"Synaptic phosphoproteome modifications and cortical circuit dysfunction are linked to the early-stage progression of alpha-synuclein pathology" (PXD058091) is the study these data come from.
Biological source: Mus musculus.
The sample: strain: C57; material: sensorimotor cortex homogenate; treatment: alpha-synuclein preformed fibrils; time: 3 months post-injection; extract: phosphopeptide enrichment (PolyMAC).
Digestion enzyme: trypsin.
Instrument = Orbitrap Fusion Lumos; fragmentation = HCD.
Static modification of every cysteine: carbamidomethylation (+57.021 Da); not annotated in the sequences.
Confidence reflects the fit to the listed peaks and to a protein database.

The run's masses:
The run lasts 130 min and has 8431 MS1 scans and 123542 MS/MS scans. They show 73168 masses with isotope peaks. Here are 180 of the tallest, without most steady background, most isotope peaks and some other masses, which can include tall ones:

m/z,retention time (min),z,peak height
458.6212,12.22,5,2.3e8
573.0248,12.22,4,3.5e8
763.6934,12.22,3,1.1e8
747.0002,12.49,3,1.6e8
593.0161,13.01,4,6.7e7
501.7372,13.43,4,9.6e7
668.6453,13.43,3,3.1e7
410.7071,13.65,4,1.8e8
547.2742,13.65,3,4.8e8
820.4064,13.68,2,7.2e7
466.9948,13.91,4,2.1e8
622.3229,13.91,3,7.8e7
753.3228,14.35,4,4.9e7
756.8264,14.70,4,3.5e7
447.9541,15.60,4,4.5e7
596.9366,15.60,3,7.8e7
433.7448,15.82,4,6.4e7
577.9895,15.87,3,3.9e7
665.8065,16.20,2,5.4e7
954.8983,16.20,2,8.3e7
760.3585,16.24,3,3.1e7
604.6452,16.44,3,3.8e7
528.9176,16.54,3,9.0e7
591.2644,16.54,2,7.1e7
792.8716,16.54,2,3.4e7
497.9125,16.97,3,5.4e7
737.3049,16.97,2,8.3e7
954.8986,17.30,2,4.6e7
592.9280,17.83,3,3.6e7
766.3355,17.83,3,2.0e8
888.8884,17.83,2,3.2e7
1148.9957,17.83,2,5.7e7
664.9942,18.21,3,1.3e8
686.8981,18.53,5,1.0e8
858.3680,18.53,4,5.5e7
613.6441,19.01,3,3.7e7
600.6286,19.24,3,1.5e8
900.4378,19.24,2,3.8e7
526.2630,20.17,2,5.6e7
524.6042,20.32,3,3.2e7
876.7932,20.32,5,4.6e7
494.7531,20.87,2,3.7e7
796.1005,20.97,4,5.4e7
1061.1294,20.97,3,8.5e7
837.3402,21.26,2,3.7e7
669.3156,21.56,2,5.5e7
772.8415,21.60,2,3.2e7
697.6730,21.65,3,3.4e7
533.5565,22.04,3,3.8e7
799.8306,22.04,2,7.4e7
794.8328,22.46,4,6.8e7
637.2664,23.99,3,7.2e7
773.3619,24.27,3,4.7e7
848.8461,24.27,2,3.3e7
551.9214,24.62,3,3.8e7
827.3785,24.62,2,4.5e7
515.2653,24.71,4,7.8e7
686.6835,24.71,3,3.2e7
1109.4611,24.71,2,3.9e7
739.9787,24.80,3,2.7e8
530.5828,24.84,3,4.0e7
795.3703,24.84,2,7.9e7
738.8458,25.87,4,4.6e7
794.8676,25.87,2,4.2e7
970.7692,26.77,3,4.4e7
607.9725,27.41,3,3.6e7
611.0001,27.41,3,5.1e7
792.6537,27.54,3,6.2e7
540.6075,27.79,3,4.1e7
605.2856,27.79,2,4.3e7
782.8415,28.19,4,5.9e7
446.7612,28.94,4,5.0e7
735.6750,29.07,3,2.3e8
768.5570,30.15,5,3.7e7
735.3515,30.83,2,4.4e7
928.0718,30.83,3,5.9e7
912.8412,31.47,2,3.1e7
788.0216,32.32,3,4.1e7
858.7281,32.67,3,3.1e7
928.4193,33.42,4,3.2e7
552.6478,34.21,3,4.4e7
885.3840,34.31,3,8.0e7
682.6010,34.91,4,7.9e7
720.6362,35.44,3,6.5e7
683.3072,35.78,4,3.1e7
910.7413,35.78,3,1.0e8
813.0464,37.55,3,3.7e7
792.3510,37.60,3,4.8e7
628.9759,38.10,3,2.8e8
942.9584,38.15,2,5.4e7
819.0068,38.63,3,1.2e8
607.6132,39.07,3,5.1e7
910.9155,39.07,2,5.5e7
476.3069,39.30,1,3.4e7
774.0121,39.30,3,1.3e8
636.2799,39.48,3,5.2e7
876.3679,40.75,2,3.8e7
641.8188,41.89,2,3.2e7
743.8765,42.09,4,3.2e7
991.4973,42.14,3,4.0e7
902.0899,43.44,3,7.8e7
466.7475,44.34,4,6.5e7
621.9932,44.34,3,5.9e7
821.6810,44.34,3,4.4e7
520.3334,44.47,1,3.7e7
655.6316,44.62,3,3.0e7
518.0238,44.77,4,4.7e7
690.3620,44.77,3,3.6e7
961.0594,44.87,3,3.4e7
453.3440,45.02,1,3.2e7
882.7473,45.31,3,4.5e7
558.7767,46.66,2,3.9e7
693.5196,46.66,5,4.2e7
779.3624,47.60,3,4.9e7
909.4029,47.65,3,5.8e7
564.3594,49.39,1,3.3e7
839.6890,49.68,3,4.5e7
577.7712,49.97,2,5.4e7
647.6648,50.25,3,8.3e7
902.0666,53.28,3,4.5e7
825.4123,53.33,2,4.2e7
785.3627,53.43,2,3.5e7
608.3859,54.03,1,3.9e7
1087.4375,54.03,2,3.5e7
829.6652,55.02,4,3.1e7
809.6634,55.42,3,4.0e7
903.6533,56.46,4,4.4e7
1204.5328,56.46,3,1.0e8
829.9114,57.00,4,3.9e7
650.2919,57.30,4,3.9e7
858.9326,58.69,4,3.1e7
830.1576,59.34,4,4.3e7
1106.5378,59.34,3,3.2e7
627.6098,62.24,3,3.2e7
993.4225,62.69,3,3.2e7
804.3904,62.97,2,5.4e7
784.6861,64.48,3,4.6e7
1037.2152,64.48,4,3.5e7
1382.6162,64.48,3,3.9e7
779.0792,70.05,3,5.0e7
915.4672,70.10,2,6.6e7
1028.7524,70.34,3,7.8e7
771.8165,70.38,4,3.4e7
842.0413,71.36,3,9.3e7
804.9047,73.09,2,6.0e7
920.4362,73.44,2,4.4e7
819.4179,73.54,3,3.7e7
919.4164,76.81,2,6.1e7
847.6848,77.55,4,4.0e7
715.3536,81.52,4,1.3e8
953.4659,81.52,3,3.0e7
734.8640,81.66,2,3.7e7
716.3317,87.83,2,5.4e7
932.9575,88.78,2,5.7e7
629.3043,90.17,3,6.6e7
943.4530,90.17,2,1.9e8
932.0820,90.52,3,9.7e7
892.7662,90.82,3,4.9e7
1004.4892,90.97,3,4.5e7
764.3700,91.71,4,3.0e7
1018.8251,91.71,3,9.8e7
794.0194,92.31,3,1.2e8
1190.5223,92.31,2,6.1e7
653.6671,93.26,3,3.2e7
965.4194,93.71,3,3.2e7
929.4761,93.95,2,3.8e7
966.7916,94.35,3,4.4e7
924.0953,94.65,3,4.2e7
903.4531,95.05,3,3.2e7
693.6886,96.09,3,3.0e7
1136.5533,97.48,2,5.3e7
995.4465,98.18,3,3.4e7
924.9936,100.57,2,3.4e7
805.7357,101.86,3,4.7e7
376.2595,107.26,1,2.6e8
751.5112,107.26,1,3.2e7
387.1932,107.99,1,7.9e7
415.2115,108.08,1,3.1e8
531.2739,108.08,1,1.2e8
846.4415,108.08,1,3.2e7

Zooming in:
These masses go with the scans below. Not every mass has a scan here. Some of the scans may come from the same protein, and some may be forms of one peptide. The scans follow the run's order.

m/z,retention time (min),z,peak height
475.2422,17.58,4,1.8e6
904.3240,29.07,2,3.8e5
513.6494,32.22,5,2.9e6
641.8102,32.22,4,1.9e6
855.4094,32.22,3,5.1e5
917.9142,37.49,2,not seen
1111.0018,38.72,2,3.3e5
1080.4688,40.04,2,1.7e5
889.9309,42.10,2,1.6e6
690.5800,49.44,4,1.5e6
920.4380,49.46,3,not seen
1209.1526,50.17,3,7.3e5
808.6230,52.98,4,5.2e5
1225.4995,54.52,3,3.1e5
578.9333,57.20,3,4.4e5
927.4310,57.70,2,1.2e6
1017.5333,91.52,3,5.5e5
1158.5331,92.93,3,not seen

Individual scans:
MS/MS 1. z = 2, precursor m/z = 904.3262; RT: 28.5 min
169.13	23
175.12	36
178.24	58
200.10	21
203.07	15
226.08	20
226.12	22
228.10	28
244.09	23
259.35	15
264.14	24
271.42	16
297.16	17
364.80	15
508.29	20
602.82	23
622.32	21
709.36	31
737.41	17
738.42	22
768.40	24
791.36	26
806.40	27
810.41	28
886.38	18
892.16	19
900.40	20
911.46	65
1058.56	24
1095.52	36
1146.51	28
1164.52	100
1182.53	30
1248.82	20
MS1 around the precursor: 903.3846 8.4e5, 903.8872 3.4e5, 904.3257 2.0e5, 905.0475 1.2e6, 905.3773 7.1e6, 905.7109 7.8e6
Assigned peaks:
911.46  y8
1095.52  y10-H3PO4
175.12  y1
709.36  y6
1182.53  y11-H3PO4
810.41  y7
508.29  y4
203.07  b2
Candidates:
* SDGS[Phospho]TSS[Phospho]DTTSNSFVR, possible, 60%
* SDGST[Phospho]SS[Phospho]DTTSNSFVR, unlikely, 15%
* SDGS[Phospho]TS[Phospho]SDTTSNSFVR, unlikely, 10%
* SDGST[Phospho]S[Phospho]SDTTSNSFVR, unlikely, 5%
The doubt is over which residue is modified.

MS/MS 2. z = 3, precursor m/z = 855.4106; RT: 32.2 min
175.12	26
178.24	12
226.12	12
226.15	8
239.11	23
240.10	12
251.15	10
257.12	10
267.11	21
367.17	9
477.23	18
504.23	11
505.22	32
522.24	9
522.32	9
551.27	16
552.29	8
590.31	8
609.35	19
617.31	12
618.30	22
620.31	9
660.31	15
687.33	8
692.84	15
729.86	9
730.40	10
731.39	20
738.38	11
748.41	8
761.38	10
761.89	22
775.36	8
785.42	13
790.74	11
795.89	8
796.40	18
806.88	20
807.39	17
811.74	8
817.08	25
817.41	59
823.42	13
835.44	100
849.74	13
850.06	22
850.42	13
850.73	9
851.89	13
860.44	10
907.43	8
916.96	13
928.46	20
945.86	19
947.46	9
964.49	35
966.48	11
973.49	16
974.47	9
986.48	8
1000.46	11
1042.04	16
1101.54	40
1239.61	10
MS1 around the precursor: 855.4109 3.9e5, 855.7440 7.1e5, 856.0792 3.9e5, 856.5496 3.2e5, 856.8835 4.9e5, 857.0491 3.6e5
Assigned peaks:
835.44  y7
1101.54  y9
964.49  y8
505.22  b4-NH3
175.12  y1
239.11  b2-H2O
618.30  b5-NH3
267.11  internal HE
731.39  b6-NH3
609.35  y5
551.27  y9²⁺
849.74  precursor-NH3³⁺
240.10  b2-NH3
617.31  b5-H2O
504.23  b4-H2O
738.38  y6
761.38  y13²⁺
730.40  b6-H2O
257.12  b2
251.15  internal HL
1239.61  b10
947.46  y8-NH3
522.24  b4
522.32  y4
367.17  b3-H2O
748.41  b6
795.89  y14-H3PO4²⁺
Candidates:
* QQQHLLQS[Phospho]PVSHHEPESPHLR, probable, 95%

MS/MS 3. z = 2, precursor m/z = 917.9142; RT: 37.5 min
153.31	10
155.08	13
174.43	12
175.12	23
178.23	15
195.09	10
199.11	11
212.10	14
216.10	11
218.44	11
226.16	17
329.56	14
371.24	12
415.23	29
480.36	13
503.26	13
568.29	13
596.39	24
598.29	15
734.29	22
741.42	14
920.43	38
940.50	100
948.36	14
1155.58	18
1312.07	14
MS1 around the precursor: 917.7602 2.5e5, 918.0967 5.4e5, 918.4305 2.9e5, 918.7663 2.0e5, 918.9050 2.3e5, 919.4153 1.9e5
Assigned peaks: -
Candidates: no confident match

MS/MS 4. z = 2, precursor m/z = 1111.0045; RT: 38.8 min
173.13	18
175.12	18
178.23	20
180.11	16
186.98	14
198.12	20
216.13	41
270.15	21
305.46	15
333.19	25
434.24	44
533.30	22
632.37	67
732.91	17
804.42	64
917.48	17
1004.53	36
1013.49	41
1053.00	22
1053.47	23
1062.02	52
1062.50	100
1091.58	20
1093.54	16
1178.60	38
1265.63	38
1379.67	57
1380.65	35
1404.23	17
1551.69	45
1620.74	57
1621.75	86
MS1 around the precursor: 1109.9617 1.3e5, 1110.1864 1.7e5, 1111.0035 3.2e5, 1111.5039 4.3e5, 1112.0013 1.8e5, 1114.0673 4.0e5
Assigned peaks:
1621.75  y17-H3PO4 iso1
632.37  y6
804.42  y8
1620.74  y17-H3PO4
1379.67  y14
1062.02  precursor-H3PO4²⁺
434.24  y4
216.13  internal SK
1178.60  y12
1265.63  y13
1004.53  y10
333.19  y3
533.30  y5
270.15  b3-H2O
198.12  internal SK-H2O
1091.58  y11
173.13  a2
175.12  y1
Candidates:
* LSSSKS[Phospho]GDNSSSSLGDVVTGTR, probable, 95%

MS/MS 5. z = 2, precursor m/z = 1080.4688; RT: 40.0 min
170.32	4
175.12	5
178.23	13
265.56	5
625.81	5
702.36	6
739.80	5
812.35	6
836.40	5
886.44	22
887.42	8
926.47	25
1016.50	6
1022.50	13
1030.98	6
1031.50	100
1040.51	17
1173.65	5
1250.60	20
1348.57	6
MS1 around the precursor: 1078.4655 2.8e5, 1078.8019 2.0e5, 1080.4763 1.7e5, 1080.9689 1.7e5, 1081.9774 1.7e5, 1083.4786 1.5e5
Assigned peaks:
886.44  y10
1250.60  y14-H3PO4
812.35  b9
1348.57  y14
702.36  y8
175.12  y1
625.81  y14-H3PO4²⁺
Candidates:
* LGDPDGAGEPPST[Phospho]PSGLGAGGDR, possible, 40%
* LGDPDGAGEPPS[Phospho]TPSGLGAGGDR, unlikely, 15%
The doubt is over which residue is modified.

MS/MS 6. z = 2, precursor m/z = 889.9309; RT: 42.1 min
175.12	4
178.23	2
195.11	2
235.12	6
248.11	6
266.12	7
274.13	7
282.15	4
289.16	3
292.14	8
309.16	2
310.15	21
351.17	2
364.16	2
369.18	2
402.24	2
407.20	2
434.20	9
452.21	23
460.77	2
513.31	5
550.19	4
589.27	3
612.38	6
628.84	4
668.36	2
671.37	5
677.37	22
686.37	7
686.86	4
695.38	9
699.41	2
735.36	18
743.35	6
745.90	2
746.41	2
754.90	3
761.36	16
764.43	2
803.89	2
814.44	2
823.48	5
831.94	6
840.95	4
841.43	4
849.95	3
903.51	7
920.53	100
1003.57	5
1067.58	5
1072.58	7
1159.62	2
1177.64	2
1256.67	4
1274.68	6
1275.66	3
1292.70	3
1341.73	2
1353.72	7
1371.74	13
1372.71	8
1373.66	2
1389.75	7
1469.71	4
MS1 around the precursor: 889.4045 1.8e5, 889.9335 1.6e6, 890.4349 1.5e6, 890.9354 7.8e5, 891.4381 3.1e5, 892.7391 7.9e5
Assigned peaks:
920.53  y8
310.15  b3
735.36  y13²⁺
761.36  b8-H3PO4
1371.74  y13-H3PO4
292.14  b3-H2O
903.51  y8-NH3
686.37  y13-H3PO4²⁺
1274.68  y12-H3PO4
235.12  internal HP
612.38  y5
1003.57  y9-H3PO4
823.48  y7
282.15  internal PPS
1469.71  y13
840.95  precursor-H3PO4²⁺
175.12  y1
550.19  internal PPSST[Phospho]
289.16  y2
754.90  y14-H3PO4²⁺
803.89  y14²⁺
407.20  b4
369.18  internal PPSS
1177.64  y11-H3PO4
460.77  y8²⁺
402.24  y3
309.16  internal PPN
195.11  internal PP
Candidates:
* ATHPPSST[Phospho]PPNPLLNR, probable, 90%

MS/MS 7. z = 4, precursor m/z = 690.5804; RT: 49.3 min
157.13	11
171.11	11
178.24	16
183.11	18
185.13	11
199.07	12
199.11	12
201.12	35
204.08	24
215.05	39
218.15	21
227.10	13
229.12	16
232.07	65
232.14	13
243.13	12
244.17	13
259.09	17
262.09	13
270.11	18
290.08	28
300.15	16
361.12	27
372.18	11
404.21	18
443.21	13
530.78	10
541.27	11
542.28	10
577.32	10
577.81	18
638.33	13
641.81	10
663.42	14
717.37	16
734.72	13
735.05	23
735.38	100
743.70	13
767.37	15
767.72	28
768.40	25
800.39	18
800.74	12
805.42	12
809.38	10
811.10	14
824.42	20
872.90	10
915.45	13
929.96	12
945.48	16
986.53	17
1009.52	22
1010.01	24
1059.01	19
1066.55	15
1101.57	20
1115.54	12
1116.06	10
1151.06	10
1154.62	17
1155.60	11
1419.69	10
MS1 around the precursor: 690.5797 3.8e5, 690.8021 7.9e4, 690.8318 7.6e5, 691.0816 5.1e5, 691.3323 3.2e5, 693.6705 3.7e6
Assigned peaks:
735.38  y7
232.07  b2
201.12  y2-NH3
361.12  b3
204.08  a2
1009.52  y18-H3PO4²⁺
218.15  y2
1101.57  y20-H3PO4²⁺
800.39  y21³⁺
404.21  y4
717.37  y7-H2O
300.15  internal EVA
767.37  y20³⁺
443.21  internal ALEE
743.70  y19³⁺
638.33  y6
541.27  y5
372.18  internal LEE
872.90  y15²⁺
530.78  y10-H3PO4²⁺
1419.69  y13-H3PO4
Candidates:
* ACEVALEEIKVETEKQS[Phospho]PPHGEAK, confident, 98%

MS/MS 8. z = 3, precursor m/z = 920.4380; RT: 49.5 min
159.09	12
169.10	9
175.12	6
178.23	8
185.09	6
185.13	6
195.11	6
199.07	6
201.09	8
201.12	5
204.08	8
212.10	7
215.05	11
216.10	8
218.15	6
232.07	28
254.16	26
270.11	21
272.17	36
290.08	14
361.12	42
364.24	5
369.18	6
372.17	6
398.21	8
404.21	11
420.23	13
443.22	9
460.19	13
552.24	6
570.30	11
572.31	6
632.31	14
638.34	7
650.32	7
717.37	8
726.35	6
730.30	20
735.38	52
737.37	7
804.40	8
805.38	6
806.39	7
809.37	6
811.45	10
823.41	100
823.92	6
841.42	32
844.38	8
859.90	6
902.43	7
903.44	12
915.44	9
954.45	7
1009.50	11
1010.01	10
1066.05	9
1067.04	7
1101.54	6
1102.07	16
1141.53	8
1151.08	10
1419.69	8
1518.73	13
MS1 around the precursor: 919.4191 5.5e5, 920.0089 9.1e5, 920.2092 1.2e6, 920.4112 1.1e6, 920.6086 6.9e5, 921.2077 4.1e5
Same neutral mass as scan 7, at another charge and at about the same time. The peaks in common include that scan's b2, b3, y2, y4 and y7.
Assigned peaks:
735.38  y7
361.12  b3
232.07  b2
460.19  b4
404.21  y4
1066.05  y19-H3PO4²⁺
804.40  y8-H3PO4
717.37  y7-H2O
1419.69  y13-H3PO4
204.08  a2
823.92  y15-H3PO4²⁺
372.17  internal LEE
218.15  y2
201.12  y2-NH3
Candidates:
* ACEVALEEIKVETEKQS[Phospho]PPHGEAK, probable, 95%

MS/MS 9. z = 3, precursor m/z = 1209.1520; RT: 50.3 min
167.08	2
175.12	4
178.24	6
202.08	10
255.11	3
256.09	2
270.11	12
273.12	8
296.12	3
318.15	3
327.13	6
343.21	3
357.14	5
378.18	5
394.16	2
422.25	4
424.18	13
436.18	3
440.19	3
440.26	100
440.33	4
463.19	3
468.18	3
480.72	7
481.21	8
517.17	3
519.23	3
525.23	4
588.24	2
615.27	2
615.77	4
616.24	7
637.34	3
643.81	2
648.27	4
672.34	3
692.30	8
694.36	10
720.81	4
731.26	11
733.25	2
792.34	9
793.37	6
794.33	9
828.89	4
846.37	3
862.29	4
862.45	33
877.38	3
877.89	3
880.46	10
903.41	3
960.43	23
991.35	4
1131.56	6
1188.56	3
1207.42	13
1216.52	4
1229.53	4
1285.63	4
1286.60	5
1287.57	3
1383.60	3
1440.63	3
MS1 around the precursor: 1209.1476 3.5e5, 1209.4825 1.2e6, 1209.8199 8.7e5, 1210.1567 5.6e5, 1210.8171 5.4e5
Assigned peaks:
440.26  y4
862.45  y10-H3PO4
960.43  y10
424.18  internal PGPGD
270.11  internal PGD
694.36  y8-H3PO4
202.08  b2
792.34  y8
692.30  y15²⁺
273.12  b3
480.72  y10²⁺
327.13  internal GPGD
1131.56  y13-H3PO4
357.14  internal PGDS
720.81  y16²⁺
175.12  y1
648.27  b6-H2O
525.23  internal PSEGPG
1285.63  y15-H3PO4
1229.53  y13
422.25  y4-H2O
1440.63  y16
637.34  y7-H3PO4
1188.56  y14-H3PO4
519.23  b5-H2O
1383.60  y15
436.18  b4
517.17  internal PGDSC
343.21  y3
877.38  y19²⁺
255.11  b3-H2O
615.27  y13²⁺
394.16  internal YTE
256.09  b3-NH3
Candidates:
* NSAYTEPGDSCVDMETDPSEGPGPGDPAGGGT[Phospho]PPAR, probable, 90%

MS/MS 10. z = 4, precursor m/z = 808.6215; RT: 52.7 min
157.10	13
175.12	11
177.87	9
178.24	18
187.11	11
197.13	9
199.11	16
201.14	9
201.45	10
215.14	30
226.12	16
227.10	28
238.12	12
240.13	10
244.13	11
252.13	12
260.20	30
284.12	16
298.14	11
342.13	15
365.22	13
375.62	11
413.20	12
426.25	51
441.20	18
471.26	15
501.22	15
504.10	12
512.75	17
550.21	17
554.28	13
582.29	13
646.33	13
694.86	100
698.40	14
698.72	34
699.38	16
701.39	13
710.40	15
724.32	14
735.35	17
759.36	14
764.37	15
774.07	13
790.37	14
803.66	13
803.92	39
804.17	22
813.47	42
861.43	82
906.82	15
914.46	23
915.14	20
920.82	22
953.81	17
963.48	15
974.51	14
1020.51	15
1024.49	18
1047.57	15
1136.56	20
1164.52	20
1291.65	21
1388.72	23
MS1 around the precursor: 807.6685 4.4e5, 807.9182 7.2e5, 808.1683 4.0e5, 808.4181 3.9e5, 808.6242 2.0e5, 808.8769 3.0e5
Assigned peaks:
694.86  y13²⁺
861.43  y8
426.25  y4
1388.72  y13
1291.65  y12
1164.52  b11-H3PO4
1024.49  y9
735.35  b8-H3PO4
550.21  b10²⁺
512.75  y9²⁺
284.12  internal PGE
501.22  b10-H3PO4²⁺
764.37  y7
724.32  b14-H3PO4²⁺
365.22  internal PPGL
646.33  y12²⁺
252.13  internal PPG
175.12  y1
Candidates:
* ATGEHAS[Phospho]VHEYPGELGQPPGLYPSNHPPGR, possible, 55%
* AT[Phospho]GEHASVHEYPGELGQPPGLYPSNHPPGR, unlikely, 35%
The doubt is over which residue is modified.

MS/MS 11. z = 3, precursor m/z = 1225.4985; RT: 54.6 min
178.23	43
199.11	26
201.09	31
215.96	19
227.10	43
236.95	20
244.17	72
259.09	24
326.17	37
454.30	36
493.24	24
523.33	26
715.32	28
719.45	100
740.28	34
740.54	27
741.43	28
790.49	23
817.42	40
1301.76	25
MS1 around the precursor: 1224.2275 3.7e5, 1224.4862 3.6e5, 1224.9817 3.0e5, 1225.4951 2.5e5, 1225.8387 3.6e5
Assigned peaks:
719.45  y7-H3PO4
244.17  y2
227.10  internal EP
817.42  y7
326.17  internal PEV
454.30  y4
201.09  b2
523.33  y5-H3PO4
199.11  internal EP-CO
259.09  internal EE
790.49  y8-H3PO4
Candidates:
* AEEAASASADGDPS[Phospho]GEEEEPEVTSSDTGAPVS[Phospho]PLPK via the M+1 peak, unlikely, 10%
* AEEAAS[Phospho]ASADGDPSGEEEEPEVTSSDTGAPVS[Phospho]PLPK via the M+1 peak, unlikely, 10%
* AEEAASAS[Phospho]ADGDPSGEEEEPEVTSSDTGAPVS[Phospho]PLPK via the M+1 peak, unlikely, 10%
* AEEAASASADGDPSGEEEEPEVTSS[Phospho]DTGAPVS[Phospho]PLPK via the M+1 peak, unlikely, 10%
The doubt is over which residue is modified.

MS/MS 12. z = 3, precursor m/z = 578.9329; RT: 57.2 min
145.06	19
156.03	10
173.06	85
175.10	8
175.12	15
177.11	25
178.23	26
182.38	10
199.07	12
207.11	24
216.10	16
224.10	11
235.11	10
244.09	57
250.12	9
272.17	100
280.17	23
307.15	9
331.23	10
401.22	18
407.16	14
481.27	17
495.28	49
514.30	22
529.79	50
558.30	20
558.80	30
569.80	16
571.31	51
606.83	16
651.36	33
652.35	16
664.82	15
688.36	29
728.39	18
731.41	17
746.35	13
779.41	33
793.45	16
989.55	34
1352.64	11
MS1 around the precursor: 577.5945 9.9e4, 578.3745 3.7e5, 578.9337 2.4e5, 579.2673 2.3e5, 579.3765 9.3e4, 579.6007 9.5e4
Assigned peaks:
272.17  y2
173.06  b2
244.09  b3
529.79  y9-H3PO4²⁺
495.28  y8²⁺
989.55  y8
651.36  y5
779.41  y6
207.11  internal AY-CO
514.30  y4
145.06  a2
401.22  y3
216.10  a3
175.12  y1
664.82  y11²⁺
407.16  b4
746.35  y12²⁺
235.11  internal AY
Candidates:
* DGAYATS[Phospho]PLQHLEPR, confident, 98%

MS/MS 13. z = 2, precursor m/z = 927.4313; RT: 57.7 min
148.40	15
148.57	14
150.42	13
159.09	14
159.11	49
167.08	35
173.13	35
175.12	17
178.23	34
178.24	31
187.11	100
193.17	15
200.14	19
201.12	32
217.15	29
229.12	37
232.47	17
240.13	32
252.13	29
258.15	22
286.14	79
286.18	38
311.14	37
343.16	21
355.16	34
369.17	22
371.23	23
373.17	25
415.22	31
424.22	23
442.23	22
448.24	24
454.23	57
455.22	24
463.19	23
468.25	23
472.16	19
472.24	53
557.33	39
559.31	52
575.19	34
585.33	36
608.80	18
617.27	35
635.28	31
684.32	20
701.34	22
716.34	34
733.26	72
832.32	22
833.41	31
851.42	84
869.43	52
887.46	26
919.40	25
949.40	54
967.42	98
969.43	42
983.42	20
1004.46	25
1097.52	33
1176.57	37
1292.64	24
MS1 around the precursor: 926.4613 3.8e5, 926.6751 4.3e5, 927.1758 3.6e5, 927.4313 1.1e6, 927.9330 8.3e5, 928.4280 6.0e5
Assigned peaks:
187.11  b2
967.42  y10
286.14  internal VEG
454.23  b5-H2O
949.40  y10-H2O
472.24  b5
559.31  y6
869.43  b9-H2O
159.11  a2
557.33  a6
286.18  b3
585.33  b6
240.13  internal GIS-H2O
415.22  b4
217.15  y2
887.46  b9
258.15  internal GIS
442.23  internal PSGTV
343.16  internal PSGT
Candidates:
* SVVEGISSQPGSS[Phospho]PSGTVV, possible, 60%
* SVVEGISSQPGS[Phospho]SPSGTVV, unlikely, 15%
* SVVEGISS[Phospho]QPGSSPSGTVV, unlikely, 5%
* SVVEGIS[Phospho]SQPGSSPSGTVV, unlikely, 5%
The doubt is over which residue is modified.

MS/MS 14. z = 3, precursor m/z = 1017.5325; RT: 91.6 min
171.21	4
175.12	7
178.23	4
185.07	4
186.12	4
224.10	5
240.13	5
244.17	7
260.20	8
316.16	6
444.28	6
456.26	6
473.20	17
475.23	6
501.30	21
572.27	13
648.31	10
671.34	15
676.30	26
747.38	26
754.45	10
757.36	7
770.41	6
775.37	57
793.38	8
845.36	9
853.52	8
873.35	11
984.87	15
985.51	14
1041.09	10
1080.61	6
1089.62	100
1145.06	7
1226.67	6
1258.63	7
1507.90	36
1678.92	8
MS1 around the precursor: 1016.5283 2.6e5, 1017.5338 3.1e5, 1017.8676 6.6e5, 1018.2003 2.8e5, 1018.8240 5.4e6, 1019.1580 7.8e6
Assigned peaks:
1089.62  y20²⁺
775.37  b7-H3PO4
1507.90  y14
676.30  b6-H3PO4
501.30  y5
473.20  internal PPYD
671.34  internal PPYDVV
984.87  precursor-H3PO4³⁺
572.27  internal PPYDV
873.35  b7
1041.09  y19²⁺
754.45  y14²⁺
845.36  a7
853.52  y16²⁺
260.20  y2
1080.61  y20-H2O²⁺
444.28  y4
240.13  b2
Candidates:
* [Gln->pyro-Glu]-QKS[Phospho]TEHVPPYDVVPSMRPIILVGPSLK, possible, 60%
* [Gln->pyro-Glu]-QKST[Phospho]EHVPPYDVVPSMRPIILVGPSLK, unlikely, 30%
The doubt is over which residue is modified.

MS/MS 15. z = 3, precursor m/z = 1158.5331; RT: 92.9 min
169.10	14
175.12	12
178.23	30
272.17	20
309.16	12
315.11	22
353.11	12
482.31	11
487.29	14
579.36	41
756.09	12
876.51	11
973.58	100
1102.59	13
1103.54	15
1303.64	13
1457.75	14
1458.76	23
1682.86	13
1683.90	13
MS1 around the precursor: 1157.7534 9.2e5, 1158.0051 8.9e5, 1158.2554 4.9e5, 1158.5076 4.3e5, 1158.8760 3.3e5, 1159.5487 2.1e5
Assigned peaks:
973.58  y9
579.36  y5
1458.76  y13 iso1
315.11  b3
272.17  y2
1457.75  y13
487.29  y9²⁺
169.10  internal PA
1682.86  y16
175.12  y1
482.31  y4
876.51  y8
Candidates:
* GPCMLCFIVHS[Phospho]PSGPAPAGPEEEPPLSPPLPR, likely, 75%
* GPCMLCFIVHSPS[Phospho]GPAPAGPEEEPPLSPPLPR, unlikely, 15%
The doubt is over which residue is modified.

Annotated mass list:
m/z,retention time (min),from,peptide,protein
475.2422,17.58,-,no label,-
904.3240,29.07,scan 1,SDGS[Phospho]TSS[Phospho]DTTSNSFVR (site uncertain),Cacnb1 (or a close relative)
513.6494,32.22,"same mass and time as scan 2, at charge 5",QQQHLLQS[Phospho]PVSHHEPESPHLR,Arfgef1
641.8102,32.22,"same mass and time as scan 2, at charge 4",QQQHLLQS[Phospho]PVSHHEPESPHLR,Arfgef1
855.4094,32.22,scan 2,QQQHLLQS[Phospho]PVSHHEPESPHLR,Arfgef1
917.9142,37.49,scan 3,no label,-
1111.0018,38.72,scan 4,LSSSKS[Phospho]GDNSSSSLGDVVTGTR,Cacnb1
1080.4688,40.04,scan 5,LGDPDGAGEPPST[Phospho]PSGLGAGGDR (only a guess),"Dmwd, if the peptide is right"
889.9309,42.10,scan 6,ATHPPSST[Phospho]PPNPLLNR,Cacnb1
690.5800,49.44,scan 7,ACEVALEEIKVETEKQS[Phospho]PPHGEAK,Arfgef1
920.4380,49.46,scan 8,ACEVALEEIKVETEKQS[Phospho]PPHGEAK,Arfgef1
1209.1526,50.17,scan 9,NSAYTEPGDSCVDMETDPSEGPGPGDPAGGGT[Phospho]PPAR,Cacnb1
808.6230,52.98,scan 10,ATGEHAS[Phospho]VHEYPGELGQPPGLYPSNHPPGR (site uncertain),a variant or close relative of Cacnb1
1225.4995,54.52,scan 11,AEEAASASADGDPS[Phospho]GEEEEPEVTSSDTGAPVS[Phospho]PLPK via the M+1 peak (only a guess),"Dmwd, if the peptide is right"
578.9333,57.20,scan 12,DGAYATS[Phospho]PLQHLEPR,RIKEN cDNA B630019K06 gene (Q7TNS5)
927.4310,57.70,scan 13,SVVEGISSQPGSS[Phospho]PSGTVV (site uncertain),Dmwd
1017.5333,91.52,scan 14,[Gln->pyro-Glu]-QKS[Phospho]TEHVPPYDVVPSMRPIILVGPSLK (site uncertain),Cacnb1
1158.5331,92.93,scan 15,GPCMLCFIVHS[Phospho]PSGPAPAGPEEEPPLSPPLPR (site uncertain),RIKEN cDNA B630019K06 gene (Q7TNS5)

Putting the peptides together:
- Scans 1, 4, 6, 9, 10 and 14: 6 peptides of Voltage-dependent L-type calcium channel subunit beta-1 (Cacnb1, Q8R3Z5) or of its close relatives.
- Scans 2, 7 and 8: 2 peptides of Brefeldin A-inhibited guanine nucleotide-exchange protein 1 (Arfgef1, G3X9K3). These scans cover residues 36-59 and 227-247 of its 1846 residues.
- Scans 12 and 15: 2 peptides of RIKEN cDNA B630019K06 gene (B630019K06Rik, Q7TNS5). These scans cover residues 59-105 of its 333 residues.